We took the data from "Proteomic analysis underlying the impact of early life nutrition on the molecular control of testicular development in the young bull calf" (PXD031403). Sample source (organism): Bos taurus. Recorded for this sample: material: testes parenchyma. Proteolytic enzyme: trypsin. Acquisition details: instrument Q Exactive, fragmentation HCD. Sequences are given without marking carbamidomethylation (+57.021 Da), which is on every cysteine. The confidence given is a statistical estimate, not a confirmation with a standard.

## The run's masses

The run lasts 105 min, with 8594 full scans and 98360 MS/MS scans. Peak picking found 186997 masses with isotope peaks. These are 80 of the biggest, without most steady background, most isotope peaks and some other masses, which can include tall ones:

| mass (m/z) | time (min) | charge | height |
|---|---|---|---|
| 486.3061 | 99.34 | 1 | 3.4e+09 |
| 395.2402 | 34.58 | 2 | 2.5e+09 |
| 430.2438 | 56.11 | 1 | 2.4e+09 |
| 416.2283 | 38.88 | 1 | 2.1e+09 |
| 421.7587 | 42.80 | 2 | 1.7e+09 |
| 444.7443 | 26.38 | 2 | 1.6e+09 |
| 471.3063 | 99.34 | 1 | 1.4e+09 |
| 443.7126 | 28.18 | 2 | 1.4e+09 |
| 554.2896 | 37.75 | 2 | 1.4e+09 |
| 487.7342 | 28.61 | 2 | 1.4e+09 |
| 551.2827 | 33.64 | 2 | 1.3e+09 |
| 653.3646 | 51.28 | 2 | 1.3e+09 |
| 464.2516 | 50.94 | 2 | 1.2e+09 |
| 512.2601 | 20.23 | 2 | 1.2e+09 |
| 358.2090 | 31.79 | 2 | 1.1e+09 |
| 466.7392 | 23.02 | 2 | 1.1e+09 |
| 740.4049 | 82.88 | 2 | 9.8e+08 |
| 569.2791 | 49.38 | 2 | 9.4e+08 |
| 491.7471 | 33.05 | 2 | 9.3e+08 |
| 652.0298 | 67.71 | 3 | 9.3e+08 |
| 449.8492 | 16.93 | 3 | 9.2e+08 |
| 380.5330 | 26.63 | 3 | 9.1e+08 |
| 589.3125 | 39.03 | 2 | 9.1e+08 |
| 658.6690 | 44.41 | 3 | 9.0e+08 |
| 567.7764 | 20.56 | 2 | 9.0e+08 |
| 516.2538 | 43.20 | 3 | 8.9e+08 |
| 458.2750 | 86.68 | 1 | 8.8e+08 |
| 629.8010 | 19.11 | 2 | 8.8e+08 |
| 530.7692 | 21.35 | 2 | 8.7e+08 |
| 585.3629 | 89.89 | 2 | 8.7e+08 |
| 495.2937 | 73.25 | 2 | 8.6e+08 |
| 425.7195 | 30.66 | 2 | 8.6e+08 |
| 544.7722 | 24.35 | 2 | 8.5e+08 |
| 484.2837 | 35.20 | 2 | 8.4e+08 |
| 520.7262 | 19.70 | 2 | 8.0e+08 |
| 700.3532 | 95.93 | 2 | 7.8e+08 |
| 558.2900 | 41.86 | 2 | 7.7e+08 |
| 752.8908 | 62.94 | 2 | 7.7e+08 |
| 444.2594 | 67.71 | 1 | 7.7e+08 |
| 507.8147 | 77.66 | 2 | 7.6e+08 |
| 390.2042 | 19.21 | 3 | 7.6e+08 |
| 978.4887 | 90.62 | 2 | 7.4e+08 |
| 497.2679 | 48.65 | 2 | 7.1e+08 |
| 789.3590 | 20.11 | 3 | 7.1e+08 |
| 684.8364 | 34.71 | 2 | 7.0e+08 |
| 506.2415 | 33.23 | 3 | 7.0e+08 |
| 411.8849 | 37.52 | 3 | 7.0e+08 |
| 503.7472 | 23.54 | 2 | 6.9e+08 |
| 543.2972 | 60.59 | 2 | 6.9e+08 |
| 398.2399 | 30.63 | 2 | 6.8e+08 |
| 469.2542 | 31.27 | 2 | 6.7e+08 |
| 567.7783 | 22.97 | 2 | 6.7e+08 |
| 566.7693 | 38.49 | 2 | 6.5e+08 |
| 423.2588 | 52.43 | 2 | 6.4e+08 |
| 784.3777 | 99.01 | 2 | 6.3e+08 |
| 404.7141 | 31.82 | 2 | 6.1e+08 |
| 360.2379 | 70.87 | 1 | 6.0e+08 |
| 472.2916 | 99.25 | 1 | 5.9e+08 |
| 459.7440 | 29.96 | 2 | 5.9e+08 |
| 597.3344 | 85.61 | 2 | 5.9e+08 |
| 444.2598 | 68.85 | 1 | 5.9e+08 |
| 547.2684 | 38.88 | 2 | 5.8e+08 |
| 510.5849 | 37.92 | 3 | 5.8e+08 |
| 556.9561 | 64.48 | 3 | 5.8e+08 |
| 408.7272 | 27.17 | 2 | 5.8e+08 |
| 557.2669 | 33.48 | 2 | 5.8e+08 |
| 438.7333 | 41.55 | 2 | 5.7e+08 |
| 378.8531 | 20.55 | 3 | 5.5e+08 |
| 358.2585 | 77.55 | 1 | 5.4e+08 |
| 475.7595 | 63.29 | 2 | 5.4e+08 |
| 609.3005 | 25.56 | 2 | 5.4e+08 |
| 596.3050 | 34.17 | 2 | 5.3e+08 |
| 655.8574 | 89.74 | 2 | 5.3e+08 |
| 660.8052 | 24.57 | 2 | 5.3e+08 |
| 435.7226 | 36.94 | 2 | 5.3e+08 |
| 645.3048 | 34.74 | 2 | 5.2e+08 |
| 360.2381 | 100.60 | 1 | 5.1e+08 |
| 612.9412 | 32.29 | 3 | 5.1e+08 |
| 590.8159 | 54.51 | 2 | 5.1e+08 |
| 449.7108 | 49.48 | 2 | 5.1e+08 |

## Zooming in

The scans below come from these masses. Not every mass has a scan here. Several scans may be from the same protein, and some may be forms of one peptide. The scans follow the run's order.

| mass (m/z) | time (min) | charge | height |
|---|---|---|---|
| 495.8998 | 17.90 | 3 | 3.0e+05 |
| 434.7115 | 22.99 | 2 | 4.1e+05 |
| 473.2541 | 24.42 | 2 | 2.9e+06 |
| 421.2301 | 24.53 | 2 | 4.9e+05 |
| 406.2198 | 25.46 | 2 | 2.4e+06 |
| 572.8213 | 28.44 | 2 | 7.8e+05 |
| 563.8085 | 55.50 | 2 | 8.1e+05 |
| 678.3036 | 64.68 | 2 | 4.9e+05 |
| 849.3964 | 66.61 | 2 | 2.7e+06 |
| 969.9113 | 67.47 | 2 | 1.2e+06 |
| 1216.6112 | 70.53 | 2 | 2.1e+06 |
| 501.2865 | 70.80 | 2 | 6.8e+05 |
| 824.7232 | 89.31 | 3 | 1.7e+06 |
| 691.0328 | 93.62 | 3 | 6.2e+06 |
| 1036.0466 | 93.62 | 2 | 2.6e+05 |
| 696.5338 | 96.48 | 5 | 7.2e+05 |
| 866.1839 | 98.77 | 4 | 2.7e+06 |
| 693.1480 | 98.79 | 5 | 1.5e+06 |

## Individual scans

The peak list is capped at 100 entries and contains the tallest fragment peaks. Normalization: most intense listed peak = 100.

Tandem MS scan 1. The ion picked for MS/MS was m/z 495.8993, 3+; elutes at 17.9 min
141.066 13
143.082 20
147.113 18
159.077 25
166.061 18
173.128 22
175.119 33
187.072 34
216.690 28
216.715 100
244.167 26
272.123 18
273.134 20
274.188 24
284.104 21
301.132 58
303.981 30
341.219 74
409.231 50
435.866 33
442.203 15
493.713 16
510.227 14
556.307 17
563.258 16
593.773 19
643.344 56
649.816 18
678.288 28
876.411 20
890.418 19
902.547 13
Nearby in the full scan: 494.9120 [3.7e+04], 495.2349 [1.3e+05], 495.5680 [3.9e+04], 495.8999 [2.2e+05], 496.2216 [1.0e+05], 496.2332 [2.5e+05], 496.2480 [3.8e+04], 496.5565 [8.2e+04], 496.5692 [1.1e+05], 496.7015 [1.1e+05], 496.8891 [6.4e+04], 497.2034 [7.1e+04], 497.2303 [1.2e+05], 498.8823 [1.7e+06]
Peptide call: unidentified

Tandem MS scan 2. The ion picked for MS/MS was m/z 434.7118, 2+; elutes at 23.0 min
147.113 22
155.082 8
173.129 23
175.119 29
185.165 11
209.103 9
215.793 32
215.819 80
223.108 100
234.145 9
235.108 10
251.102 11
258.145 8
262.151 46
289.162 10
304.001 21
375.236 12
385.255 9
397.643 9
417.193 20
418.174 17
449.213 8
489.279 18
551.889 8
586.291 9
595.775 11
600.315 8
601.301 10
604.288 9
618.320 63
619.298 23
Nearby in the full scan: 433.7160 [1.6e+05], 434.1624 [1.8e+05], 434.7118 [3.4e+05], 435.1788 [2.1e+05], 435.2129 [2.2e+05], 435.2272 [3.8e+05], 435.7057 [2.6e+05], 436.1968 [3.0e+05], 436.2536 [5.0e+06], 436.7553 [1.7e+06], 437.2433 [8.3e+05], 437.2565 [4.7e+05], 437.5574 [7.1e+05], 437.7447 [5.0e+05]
Peptide call: SYENLSR, probability 0.99
Protein: F-box only protein 30 (FBXO30, A0A3Q1M360)
Annotated peaks: y1 = 175.119, a2 = 223.108, b2 = 251.102, y2 = 262.151, y3 = 375.236, y4 = 489.279, y5-18 = 600.315, y5 = 618.320

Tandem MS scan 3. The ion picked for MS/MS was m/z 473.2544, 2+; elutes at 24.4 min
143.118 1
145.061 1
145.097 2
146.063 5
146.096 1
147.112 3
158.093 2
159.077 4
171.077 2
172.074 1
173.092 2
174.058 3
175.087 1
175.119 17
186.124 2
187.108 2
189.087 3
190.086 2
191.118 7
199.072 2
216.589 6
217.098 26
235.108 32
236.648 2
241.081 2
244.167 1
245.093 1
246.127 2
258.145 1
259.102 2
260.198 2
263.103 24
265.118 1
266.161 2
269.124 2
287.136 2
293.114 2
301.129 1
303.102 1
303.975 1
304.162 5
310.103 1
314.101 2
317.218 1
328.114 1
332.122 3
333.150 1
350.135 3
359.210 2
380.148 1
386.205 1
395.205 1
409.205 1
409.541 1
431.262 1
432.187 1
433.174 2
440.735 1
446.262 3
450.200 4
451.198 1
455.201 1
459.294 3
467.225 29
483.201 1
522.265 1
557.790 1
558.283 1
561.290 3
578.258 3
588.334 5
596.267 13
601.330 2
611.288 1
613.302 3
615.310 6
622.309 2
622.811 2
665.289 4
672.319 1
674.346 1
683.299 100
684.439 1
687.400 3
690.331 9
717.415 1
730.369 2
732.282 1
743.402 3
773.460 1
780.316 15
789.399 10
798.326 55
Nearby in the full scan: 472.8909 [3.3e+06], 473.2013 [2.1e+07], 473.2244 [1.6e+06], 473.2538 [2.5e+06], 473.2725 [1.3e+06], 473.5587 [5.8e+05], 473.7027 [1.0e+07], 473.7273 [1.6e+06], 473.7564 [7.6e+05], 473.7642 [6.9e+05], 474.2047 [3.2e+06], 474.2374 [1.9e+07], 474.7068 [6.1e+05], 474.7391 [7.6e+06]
Peptide call: SGNVEAQLK, probability 0.90
Protein: NAD(P)H oxidoreductase RTN4IP1, mitochondrial (RTN4IP1, Q0VC50)
Annotated peaks: b2 = 145.061, y1 = 147.112, b3 = 259.102, y2 = 260.198, y4 = 459.294, y5 = 588.334, y6 = 687.400
Probably co-isolated: SAVEDEGLK (2+), giving b2 = 159.077, b3 = 258.145, y3 = 317.218, y4 = 446.262, y5 = 561.290, y6 = 690.331, y7 = 789.399

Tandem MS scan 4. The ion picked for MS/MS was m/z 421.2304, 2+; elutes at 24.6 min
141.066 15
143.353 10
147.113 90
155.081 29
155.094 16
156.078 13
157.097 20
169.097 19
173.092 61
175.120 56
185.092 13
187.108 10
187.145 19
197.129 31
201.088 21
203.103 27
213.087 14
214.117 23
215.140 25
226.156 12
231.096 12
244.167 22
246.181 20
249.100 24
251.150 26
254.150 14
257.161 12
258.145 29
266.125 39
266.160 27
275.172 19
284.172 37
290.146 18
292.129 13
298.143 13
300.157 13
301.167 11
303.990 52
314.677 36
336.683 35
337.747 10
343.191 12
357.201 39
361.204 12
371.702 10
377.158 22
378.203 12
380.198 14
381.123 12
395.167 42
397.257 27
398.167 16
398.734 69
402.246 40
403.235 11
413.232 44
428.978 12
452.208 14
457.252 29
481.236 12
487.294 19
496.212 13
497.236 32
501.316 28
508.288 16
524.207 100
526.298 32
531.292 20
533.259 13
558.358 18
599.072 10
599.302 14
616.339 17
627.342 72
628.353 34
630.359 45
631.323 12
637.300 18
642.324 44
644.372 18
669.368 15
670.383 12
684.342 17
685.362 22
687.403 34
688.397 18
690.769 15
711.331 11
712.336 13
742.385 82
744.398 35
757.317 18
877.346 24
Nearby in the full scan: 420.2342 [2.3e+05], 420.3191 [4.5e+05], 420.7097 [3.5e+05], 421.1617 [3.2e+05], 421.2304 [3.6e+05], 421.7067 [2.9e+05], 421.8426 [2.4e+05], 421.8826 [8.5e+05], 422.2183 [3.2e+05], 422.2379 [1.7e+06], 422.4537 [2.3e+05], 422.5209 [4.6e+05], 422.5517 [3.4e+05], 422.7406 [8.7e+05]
Peptide call: VGGPQLDR, probability 0.90
Protein: Mitotic deacetylase associated SANT domain protein (MIDEAS, E1BI11)
Annotated peaks: b2 = 157.097, y1 = 175.120, b3 = 214.117, y2 = 290.146, y5^2 = 314.677, y6^2 = 343.191, y7^2 = 371.702, y3 = 403.235, y4 = 531.292, y5 = 628.353, y6 = 685.362, y7 = 742.385

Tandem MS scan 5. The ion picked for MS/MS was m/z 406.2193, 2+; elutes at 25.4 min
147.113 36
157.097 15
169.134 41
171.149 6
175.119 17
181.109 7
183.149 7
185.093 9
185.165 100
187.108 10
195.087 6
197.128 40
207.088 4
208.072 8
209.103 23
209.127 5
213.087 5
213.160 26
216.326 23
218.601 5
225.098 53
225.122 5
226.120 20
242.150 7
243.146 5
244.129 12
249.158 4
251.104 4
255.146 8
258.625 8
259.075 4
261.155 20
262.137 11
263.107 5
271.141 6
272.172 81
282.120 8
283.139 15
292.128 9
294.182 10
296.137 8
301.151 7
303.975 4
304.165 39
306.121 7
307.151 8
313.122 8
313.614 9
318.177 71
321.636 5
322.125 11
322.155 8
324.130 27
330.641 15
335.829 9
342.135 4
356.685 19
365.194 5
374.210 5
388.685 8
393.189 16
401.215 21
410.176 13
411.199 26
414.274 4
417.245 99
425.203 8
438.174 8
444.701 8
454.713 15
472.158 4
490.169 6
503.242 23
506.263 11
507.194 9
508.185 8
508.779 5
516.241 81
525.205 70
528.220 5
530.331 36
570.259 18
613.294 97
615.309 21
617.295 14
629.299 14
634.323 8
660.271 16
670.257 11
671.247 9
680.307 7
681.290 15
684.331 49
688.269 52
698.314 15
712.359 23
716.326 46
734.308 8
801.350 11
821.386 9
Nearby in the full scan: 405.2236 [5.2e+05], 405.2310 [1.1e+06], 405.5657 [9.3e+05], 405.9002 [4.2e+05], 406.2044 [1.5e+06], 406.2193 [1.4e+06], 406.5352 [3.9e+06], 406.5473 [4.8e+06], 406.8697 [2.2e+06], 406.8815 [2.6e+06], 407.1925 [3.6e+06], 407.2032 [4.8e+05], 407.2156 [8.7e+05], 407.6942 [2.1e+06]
Peptide call: VPVPDER, probability 0.98
Protein: Obg-like ATPase 1 (OLA1, Q2HJ33)
Annotated peaks: a2 = 169.134, y1 = 175.119, b2 = 197.128, y4^2 = 258.625, y2 = 304.165, y6^2 = 356.685, y4 = 516.241, y5 = 615.309, y6 = 712.359
Probably co-isolated: LVPSHAPDEPR (3+), giving b2 = 213.160, y2 = 272.172, y3 = 401.215, y5 = 613.294, y6 = 684.331, y7 = 821.386

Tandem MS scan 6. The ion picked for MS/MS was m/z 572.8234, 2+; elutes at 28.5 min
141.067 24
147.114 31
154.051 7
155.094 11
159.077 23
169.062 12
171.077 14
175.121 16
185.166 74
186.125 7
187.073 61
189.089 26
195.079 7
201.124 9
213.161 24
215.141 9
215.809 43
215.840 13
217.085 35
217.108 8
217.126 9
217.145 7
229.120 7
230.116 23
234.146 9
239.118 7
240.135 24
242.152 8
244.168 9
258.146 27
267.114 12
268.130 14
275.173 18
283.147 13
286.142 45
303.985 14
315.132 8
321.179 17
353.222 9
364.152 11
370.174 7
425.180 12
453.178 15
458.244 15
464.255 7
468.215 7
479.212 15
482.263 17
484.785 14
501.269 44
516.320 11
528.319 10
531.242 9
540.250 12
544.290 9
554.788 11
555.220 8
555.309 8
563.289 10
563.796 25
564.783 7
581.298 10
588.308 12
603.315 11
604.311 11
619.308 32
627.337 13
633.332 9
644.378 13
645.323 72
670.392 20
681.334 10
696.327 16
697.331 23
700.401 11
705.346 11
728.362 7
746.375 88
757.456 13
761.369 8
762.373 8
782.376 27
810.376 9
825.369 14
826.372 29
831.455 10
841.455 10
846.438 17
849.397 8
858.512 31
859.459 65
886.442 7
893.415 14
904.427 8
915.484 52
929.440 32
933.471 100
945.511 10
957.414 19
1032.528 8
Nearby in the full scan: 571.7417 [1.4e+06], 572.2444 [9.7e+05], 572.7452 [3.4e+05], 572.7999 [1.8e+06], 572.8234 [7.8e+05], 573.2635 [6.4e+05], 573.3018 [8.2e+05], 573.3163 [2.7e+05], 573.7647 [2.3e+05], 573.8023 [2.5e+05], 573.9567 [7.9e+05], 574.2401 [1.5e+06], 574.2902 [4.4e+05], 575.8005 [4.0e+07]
Peptide call: SAQTIQQLQK, probability 0.90
Protein: Transmembrane and coiled-coil domain family 1 (TMCC1, A0A3Q1LZB1)
Annotated peaks: b2-18 = 141.067, y1 = 147.114, b2 = 159.077, y2-17 = 258.146, y2 = 275.173, b4-18 = 370.174, y8-18^2 = 484.785, b5 = 501.269, y4 = 516.320, y5 = 644.378, y6 = 757.456, y7 = 858.512
Probably co-isolated: ADMEDLM(+15.99)SSK (2+), giving b2 = 187.073, y2 = 234.146, y3 = 321.179, y4 = 468.215, y5 = 581.298, y6 = 696.327, y7 = 825.369

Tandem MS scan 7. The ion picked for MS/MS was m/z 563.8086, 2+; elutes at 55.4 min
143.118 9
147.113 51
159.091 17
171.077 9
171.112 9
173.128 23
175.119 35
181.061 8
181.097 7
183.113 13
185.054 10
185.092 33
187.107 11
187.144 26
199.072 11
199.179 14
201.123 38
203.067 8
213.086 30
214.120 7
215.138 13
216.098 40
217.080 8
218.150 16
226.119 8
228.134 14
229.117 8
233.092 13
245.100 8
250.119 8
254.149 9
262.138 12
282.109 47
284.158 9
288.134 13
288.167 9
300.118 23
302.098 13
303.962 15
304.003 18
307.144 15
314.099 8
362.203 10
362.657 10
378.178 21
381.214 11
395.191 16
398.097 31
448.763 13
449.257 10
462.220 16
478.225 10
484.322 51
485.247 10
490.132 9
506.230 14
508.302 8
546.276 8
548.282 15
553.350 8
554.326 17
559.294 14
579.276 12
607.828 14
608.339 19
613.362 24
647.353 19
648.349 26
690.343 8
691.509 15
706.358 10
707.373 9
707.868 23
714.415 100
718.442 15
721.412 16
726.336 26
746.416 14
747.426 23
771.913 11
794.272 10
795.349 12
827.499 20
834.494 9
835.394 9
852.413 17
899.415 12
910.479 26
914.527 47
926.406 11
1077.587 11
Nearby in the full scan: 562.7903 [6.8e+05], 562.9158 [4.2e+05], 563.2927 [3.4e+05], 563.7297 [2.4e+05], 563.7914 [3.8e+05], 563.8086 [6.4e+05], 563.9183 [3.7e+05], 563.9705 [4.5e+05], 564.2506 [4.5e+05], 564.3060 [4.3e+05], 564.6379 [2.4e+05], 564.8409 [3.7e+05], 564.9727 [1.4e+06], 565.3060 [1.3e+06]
Peptide call: DPSLTEPVIR, probability 0.99
Protein: Serine/threonine-protein phosphatase 2A 56 kDa regulatory subunit epsilon isoform (PPP2R5E, A4FV68)
Annotated peaks: y1 = 175.119, a2 = 185.092, b2 = 213.086, b3-18 = 282.109, b3 = 300.118, b4-18 = 395.191, y8-18^2 = 448.763, y8-17^2 = 449.257, y4 = 484.322, y5 = 613.362, y6 = 714.415, y7 = 827.499, y8 = 914.527

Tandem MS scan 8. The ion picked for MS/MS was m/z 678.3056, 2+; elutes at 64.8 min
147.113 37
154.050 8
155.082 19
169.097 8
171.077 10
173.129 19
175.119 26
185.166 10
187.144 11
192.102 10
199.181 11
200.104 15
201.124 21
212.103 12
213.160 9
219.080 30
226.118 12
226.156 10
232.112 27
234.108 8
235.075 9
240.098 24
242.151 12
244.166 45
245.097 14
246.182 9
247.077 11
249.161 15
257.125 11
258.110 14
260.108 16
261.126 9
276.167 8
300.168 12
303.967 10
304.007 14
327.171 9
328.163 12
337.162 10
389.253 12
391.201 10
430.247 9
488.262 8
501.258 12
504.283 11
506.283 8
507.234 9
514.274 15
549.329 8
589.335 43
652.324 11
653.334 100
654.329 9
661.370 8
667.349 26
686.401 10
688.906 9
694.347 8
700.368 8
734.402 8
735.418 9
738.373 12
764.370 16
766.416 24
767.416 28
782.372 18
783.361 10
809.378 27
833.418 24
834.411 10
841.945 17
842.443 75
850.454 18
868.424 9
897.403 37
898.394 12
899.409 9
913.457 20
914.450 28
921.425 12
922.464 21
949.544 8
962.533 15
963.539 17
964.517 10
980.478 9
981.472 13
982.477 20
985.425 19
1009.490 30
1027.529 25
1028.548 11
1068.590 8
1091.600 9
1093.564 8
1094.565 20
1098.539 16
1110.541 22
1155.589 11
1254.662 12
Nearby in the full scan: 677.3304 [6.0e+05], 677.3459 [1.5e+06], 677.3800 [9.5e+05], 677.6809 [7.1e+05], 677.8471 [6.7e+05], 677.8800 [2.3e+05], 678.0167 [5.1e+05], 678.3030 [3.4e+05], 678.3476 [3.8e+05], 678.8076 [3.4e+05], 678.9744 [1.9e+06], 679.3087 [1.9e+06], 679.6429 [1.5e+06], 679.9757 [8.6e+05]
Peptide call: EQLSDMMM(+15.99)LNK, probability 0.55; alternatively EQLSDMM(+15.99)MLNK, probability 0.30; alternatively none of these, probability 0.15
Protein: Ras GTPase-activating-like protein IQGAP1 (IQGAP1, A0A3Q1MIB0)
Annotated peaks (top candidate): y1 = 147.113, b2-18 = 240.098, b2 = 258.110, y5 = 652.324, y6 = 783.361, y7 = 898.394, y8-64 = 921.425, y8 = 985.425
Probably co-isolated: GAAGALM(+15.99)VYDITR (2+), giving y1 = 175.119, b3 = 200.104, b4 = 257.125, y2 = 276.167, b5 = 328.163, y3 = 389.253, y4 = 504.283, y5 = 667.349, y6 = 766.416, y7 = 913.457

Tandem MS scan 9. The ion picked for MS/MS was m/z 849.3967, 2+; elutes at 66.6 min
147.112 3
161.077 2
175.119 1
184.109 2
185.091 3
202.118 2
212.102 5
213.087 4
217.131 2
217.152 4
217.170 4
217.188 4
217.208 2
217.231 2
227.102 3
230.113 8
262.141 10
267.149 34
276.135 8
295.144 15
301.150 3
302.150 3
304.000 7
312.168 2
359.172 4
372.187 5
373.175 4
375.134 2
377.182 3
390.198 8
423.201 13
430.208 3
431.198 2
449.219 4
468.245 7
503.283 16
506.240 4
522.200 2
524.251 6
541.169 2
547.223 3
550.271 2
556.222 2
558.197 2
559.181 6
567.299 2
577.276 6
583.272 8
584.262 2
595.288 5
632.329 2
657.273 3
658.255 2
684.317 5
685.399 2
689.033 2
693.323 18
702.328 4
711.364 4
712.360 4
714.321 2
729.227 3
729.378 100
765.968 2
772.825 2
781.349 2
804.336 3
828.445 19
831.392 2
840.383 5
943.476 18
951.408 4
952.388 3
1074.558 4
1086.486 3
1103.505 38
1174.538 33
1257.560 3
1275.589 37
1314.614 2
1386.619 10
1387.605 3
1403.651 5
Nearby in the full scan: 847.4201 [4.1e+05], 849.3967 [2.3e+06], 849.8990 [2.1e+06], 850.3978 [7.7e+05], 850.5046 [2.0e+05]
Peptide call: FFQTACDVPELQDK, probability 0.99
Protein: Ras GTPase-activating-like protein IQGAP1 (IQGAP1, A0A3Q1MIB0)
Annotated peaks: y1 = 147.112, QT-28 internal = 202.118, QT-18 internal = 212.102, PE internal = 227.102, QT internal = 230.113, y2 = 262.141, a2 = 267.149, FQ internal = 276.135, b2 = 295.144, QTA internal = 301.150, FQT-18 internal = 359.172, y3-18 = 372.187, y3-17 = 373.175, CDV internal = 375.134, FQT internal = 377.182, y3 = 390.198, b3 = 423.201, PELQ internal = 468.245, y4 = 503.283, b4-18 = 506.240, b4 = 524.251, b5-18 = 577.276, PELQD internal = 583.272, b5 = 595.288, y5 = 632.329, y12-18^2 = 693.323, y12^2 = 702.328, y6-18 = 711.364, y6-17 = 712.360, y6 = 729.378, y7 = 828.445, precursor-18^2 = 840.383, y8 = 943.476, b8-18 = 951.408, b8-17 = 952.388, y9-17 = 1086.486, y9 = 1103.505, y10 = 1174.538, y11 = 1275.589, y12-17 = 1386.619, y12 = 1403.651

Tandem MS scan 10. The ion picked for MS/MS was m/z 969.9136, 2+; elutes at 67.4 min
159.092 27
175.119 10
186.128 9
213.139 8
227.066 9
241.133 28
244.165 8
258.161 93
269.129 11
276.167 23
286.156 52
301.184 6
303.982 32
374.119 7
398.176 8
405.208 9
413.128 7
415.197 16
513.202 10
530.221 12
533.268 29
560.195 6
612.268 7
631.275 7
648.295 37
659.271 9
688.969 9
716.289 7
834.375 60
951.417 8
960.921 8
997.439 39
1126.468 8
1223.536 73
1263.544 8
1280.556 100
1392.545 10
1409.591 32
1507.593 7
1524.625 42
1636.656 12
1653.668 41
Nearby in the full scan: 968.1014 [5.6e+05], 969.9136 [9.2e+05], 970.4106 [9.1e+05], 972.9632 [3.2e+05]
Peptide call: WVEDEGPEYWDQETR, probability 0.99
Protein: BOLA-NC1 protein (BOLA-NC1, Q2TBT0)
Annotated peaks: immonium W = 159.092, y1 = 175.119, a2 = 258.161, y2 = 276.167, b2 = 286.156, EDE internal = 374.119, y3 = 405.208, b3 = 415.197, b4 = 530.221, y4 = 533.268, y9^2 = 612.268, y5-17 = 631.275, y5 = 648.295, b5 = 659.271, b6 = 716.289, y6 = 834.375, y7 = 997.439, y9 = 1223.536, y10 = 1280.556, y11 = 1409.591, y12-17 = 1507.593, y12 = 1524.625, y13-17 = 1636.656, y13 = 1653.668

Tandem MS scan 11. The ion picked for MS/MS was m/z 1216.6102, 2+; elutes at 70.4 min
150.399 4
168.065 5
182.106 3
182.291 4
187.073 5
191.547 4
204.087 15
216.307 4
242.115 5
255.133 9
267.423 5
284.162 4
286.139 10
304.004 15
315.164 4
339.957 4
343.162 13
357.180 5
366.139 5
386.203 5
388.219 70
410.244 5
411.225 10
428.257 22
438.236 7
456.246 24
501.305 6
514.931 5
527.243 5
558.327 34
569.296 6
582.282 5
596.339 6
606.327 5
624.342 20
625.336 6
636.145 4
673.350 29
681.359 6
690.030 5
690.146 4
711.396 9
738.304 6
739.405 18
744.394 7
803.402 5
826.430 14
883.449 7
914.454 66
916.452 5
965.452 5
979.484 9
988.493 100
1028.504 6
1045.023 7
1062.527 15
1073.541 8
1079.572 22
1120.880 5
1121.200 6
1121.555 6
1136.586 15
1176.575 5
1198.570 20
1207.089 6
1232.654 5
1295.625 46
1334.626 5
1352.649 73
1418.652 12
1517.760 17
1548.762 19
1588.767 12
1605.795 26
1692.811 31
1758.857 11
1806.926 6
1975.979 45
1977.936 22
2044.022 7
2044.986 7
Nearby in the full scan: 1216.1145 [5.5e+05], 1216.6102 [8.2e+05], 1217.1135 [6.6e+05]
Peptide call: unknown

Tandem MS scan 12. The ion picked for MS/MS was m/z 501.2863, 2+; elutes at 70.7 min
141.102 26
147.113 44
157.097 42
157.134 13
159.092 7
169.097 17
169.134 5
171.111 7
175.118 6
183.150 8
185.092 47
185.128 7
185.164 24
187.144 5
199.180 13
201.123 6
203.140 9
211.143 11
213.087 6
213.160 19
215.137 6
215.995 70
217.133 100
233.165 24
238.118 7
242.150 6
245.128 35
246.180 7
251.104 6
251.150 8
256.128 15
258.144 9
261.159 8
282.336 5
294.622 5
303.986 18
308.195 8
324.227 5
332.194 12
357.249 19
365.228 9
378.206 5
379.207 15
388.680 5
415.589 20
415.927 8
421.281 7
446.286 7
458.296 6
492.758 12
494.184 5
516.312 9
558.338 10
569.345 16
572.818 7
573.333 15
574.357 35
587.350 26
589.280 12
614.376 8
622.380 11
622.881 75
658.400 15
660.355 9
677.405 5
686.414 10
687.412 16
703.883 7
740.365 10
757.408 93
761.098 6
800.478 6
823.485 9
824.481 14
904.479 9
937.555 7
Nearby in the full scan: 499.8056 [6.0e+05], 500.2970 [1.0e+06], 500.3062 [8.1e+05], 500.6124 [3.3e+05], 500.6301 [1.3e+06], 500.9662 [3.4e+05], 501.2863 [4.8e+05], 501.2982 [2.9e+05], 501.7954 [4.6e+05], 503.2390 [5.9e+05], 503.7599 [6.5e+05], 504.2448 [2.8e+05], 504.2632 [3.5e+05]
Peptide call: none found

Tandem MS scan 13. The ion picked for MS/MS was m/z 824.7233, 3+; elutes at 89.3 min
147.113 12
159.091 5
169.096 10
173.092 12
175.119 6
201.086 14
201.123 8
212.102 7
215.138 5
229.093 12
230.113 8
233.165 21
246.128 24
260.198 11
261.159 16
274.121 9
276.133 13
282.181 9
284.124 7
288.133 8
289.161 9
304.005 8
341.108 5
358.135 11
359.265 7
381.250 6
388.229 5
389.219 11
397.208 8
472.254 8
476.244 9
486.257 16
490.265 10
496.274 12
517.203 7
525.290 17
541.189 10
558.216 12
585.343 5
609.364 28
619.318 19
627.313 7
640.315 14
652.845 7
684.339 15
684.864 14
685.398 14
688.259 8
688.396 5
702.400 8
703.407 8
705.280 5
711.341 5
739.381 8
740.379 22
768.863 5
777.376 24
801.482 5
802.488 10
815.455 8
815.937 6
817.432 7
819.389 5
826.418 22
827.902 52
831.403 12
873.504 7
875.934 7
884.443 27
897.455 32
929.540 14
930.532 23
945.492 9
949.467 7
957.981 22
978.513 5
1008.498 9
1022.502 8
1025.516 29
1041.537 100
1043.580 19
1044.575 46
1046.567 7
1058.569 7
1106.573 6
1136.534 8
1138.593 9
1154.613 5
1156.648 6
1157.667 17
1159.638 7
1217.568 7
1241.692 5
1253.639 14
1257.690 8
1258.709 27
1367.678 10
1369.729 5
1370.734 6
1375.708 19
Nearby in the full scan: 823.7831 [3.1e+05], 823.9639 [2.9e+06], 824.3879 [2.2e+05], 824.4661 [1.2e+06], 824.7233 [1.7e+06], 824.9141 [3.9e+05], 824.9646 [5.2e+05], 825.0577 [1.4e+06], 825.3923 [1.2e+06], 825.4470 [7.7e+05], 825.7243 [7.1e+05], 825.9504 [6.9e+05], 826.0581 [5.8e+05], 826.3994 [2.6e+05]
Peptide call: AENNEFITWNDIQASVDHVNR, probability 0.99
Protein: Ras GTPase-activating-like protein IQGAP1 (IQGAP1, A0A3Q1MIB0)
Annotated peaks: immonium W = 159.091, a2 = 173.092, y1 = 175.119, b2 = 201.086, y2 = 289.161, ENN internal = 358.135, y3 = 388.229, TWND internal = 517.203, y4 = 525.290, b5-17 = 541.189, b5 = 558.216, y11^2 = 627.313, y5 = 640.315, y12^2 = 684.339, b6-17 = 688.259, b6 = 705.280, y6 = 739.381, y13-17^2 = 768.863, y13^2 = 777.376, y14-17^2 = 819.389, y7 = 826.418, y14^2 = 827.902, y15-17^2 = 875.934, y15^2 = 884.443, y8 = 897.455, y16-17^2 = 949.467, y16^2 = 957.981, y9-17 = 1008.498, y17^2 = 1022.502, y9 = 1025.516, y19^2 = 1136.534, y10 = 1138.593, y11 = 1253.639, y12 = 1367.678

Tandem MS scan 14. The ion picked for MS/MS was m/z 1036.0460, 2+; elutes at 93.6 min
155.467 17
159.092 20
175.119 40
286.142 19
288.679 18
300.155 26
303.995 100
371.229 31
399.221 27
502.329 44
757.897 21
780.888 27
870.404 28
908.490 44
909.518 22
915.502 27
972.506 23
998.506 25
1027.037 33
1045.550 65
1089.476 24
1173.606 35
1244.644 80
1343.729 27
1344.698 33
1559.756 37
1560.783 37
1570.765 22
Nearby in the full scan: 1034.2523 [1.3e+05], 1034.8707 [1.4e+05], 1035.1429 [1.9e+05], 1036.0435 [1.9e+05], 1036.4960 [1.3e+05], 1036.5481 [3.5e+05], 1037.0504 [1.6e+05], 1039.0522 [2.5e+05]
Peptide call: LEGVLSEVAQHYQDTLIR, probability 0.99
Protein: Ras GTPase-activating-like protein IQGAP1 (IQGAP1, A0A3Q1MIB0)
Annotated peaks: y1 = 175.119, EGV internal = 286.142, b3 = 300.155, a4 = 371.229, b4 = 399.221, y4 = 502.329, y7 = 908.490, precursor-18^2 = 1027.037, y8 = 1045.550, y9 = 1173.606, y10 = 1244.644, y11 = 1343.729, y13 = 1559.756

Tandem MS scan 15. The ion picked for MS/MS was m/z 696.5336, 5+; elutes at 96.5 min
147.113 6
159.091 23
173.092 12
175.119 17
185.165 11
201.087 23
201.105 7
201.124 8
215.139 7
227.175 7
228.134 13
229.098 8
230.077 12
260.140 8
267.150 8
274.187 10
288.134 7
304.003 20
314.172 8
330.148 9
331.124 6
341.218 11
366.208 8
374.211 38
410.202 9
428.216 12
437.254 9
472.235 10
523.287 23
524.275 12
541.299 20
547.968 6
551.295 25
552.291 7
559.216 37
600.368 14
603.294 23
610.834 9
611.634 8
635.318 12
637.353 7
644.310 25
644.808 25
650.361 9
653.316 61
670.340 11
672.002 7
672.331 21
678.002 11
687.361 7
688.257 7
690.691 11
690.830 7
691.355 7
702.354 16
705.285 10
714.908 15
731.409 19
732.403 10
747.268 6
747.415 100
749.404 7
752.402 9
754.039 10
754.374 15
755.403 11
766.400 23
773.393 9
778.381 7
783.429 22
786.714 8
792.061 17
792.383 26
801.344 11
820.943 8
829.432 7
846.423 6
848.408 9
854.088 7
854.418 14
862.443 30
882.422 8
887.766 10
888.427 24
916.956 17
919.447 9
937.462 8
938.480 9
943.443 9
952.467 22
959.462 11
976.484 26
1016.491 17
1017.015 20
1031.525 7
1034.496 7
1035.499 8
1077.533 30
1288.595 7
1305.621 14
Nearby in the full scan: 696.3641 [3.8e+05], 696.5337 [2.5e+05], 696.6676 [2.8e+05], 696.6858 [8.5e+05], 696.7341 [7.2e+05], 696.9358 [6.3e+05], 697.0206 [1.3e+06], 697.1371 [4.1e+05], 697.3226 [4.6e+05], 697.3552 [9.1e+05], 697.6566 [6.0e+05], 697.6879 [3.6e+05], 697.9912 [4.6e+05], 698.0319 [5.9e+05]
Relative to scan 13, the neutral mass is about 1006.48 Da heavier. Recurring here: scan 13's b2, b6 and y1.
Peptide call: AENNEFITWNDIQASVDHVNRVVQEEHER, probability 0.90
Protein: Ras GTPase-activating-like protein IQGAP1 (IQGAP1, A0A3Q1MIB0)
Annotated peaks: immonium W = 159.091, a2 = 173.092, y1 = 175.119, b2 = 201.087, y15^3 = 611.634, y16^3 = 635.318, y17^3 = 678.002, b6-17 = 688.257, b6 = 705.285, y19^3 = 754.039, y19^3 iso1 = 754.374, y12^2 = 766.400, y20^3 = 792.061, b7-17 = 801.344, y21^3 = 854.088, y21^3 iso1 = 854.418, y22^3 = 887.766, y15^2 = 916.956, y16^2 = 952.467, y17^2 = 1016.491

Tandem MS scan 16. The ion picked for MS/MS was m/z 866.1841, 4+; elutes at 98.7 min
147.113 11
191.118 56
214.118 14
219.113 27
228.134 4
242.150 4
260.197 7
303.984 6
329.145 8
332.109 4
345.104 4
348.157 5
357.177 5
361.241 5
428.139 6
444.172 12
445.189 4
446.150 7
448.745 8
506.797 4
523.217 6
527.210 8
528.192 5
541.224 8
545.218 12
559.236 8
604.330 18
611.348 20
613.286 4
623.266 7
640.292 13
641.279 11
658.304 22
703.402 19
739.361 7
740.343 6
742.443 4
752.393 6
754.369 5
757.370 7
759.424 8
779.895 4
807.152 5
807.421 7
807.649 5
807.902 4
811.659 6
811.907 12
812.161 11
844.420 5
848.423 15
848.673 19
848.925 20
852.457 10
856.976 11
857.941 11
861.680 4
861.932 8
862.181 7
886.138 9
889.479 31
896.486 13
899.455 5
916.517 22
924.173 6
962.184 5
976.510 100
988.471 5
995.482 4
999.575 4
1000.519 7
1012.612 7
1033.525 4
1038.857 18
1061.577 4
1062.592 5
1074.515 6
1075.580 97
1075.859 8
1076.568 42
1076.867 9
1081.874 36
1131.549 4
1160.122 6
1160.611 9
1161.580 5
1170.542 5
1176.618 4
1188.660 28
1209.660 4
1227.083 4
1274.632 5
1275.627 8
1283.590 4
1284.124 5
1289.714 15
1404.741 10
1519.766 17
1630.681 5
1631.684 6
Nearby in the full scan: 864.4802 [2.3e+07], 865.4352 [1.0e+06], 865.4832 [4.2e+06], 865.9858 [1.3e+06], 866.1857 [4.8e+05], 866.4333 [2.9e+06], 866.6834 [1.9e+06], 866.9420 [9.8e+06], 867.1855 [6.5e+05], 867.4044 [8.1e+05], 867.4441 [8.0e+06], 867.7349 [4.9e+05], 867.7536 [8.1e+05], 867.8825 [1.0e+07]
Peptide call: AFEDDDITHVEGSVDPVRDIEIIHEELQLK, probability 0.99
Protein: Obg-like ATPase 1 (OLA1, Q2HJ33)
Annotated peaks: y1 = 147.113, a2 = 191.118, b2 = 219.113, y2 = 260.197, b3 = 348.157, y7^2 = 448.745, y15^3 = 611.348, y6 = 759.424, y28^4 = 811.659, y28^4 iso1 = 811.907, y28^4 iso2 = 812.161, y29^4 = 848.423, y29^4 iso1 = 848.673, y29^4 iso2 = 848.925, y22^3 = 852.457, precursor-18^4 = 861.680, precursor-17^4 = 861.932, precursor-17^4 iso1 = 862.181, y23^3 = 886.138, y7 = 896.486, y15^2 = 916.517, y25^3 = 962.184, y26^3 = 1000.519, y27^3 = 1038.857, y28^3 = 1081.874, y20^2 = 1160.122, b21^2 = 1170.542, y21^2 = 1209.660, b22^2 = 1227.083, b23-18^2 = 1274.632, b15 = 1630.681, b15 iso1 = 1631.684

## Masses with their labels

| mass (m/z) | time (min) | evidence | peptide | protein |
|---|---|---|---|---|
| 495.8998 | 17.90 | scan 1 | unknown | - |
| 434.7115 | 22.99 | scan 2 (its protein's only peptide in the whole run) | SYENLSR | FBXO30 (rests on one peptide) |
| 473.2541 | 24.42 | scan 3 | SGNVEAQLK | RTN4IP1 |
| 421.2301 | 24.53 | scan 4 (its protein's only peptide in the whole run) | VGGPQLDR | MIDEAS (rests on one peptide) |
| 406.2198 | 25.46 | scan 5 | VPVPDER | OLA1 |
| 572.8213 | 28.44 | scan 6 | SAQTIQQLQK | TMCC1 |
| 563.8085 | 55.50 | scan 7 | DPSLTEPVIR | PPP2R5E |
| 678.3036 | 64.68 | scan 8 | EQLSDMMM(+15.99)LNK (site uncertain) | IQGAP1 |
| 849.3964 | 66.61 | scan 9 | FFQTACDVPELQDK | IQGAP1 |
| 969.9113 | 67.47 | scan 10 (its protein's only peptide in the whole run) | WVEDEGPEYWDQETR | BOLA-NC1 (rests on one peptide) |
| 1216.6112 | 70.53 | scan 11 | unknown | - |
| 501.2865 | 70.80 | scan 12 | unknown | - |
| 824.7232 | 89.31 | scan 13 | AENNEFITWNDIQASVDHVNR | IQGAP1 |
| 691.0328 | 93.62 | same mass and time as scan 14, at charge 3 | LEGVLSEVAQHYQDTLIR | IQGAP1 |
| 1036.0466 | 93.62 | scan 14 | LEGVLSEVAQHYQDTLIR | IQGAP1 |
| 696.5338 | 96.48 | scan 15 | AENNEFITWNDIQASVDHVNRVVQEEHER | IQGAP1 |
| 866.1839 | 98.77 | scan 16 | AFEDDDITHVEGSVDPVRDIEIIHEELQLK | OLA1 |
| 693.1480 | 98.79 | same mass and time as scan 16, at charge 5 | AFEDDDITHVEGSVDPVRDIEIIHEELQLK | OLA1 |

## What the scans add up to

- Scans 5 and 16: 2 peptides of Obg-like ATPase 1 (OLA1, Q2HJ33). These scans cover residues 64-70 and 126-155 of its 396 residues.
- Scans 8, 9, 13, 14 and 15: 5 peptides of Ras GTPase-activating-like protein IQGAP1 (IQGAP1, A0A3Q1MIB0). These scans cover residues 510-538, 568-585, 943-953 and 1265-1278 of its 1657 residues.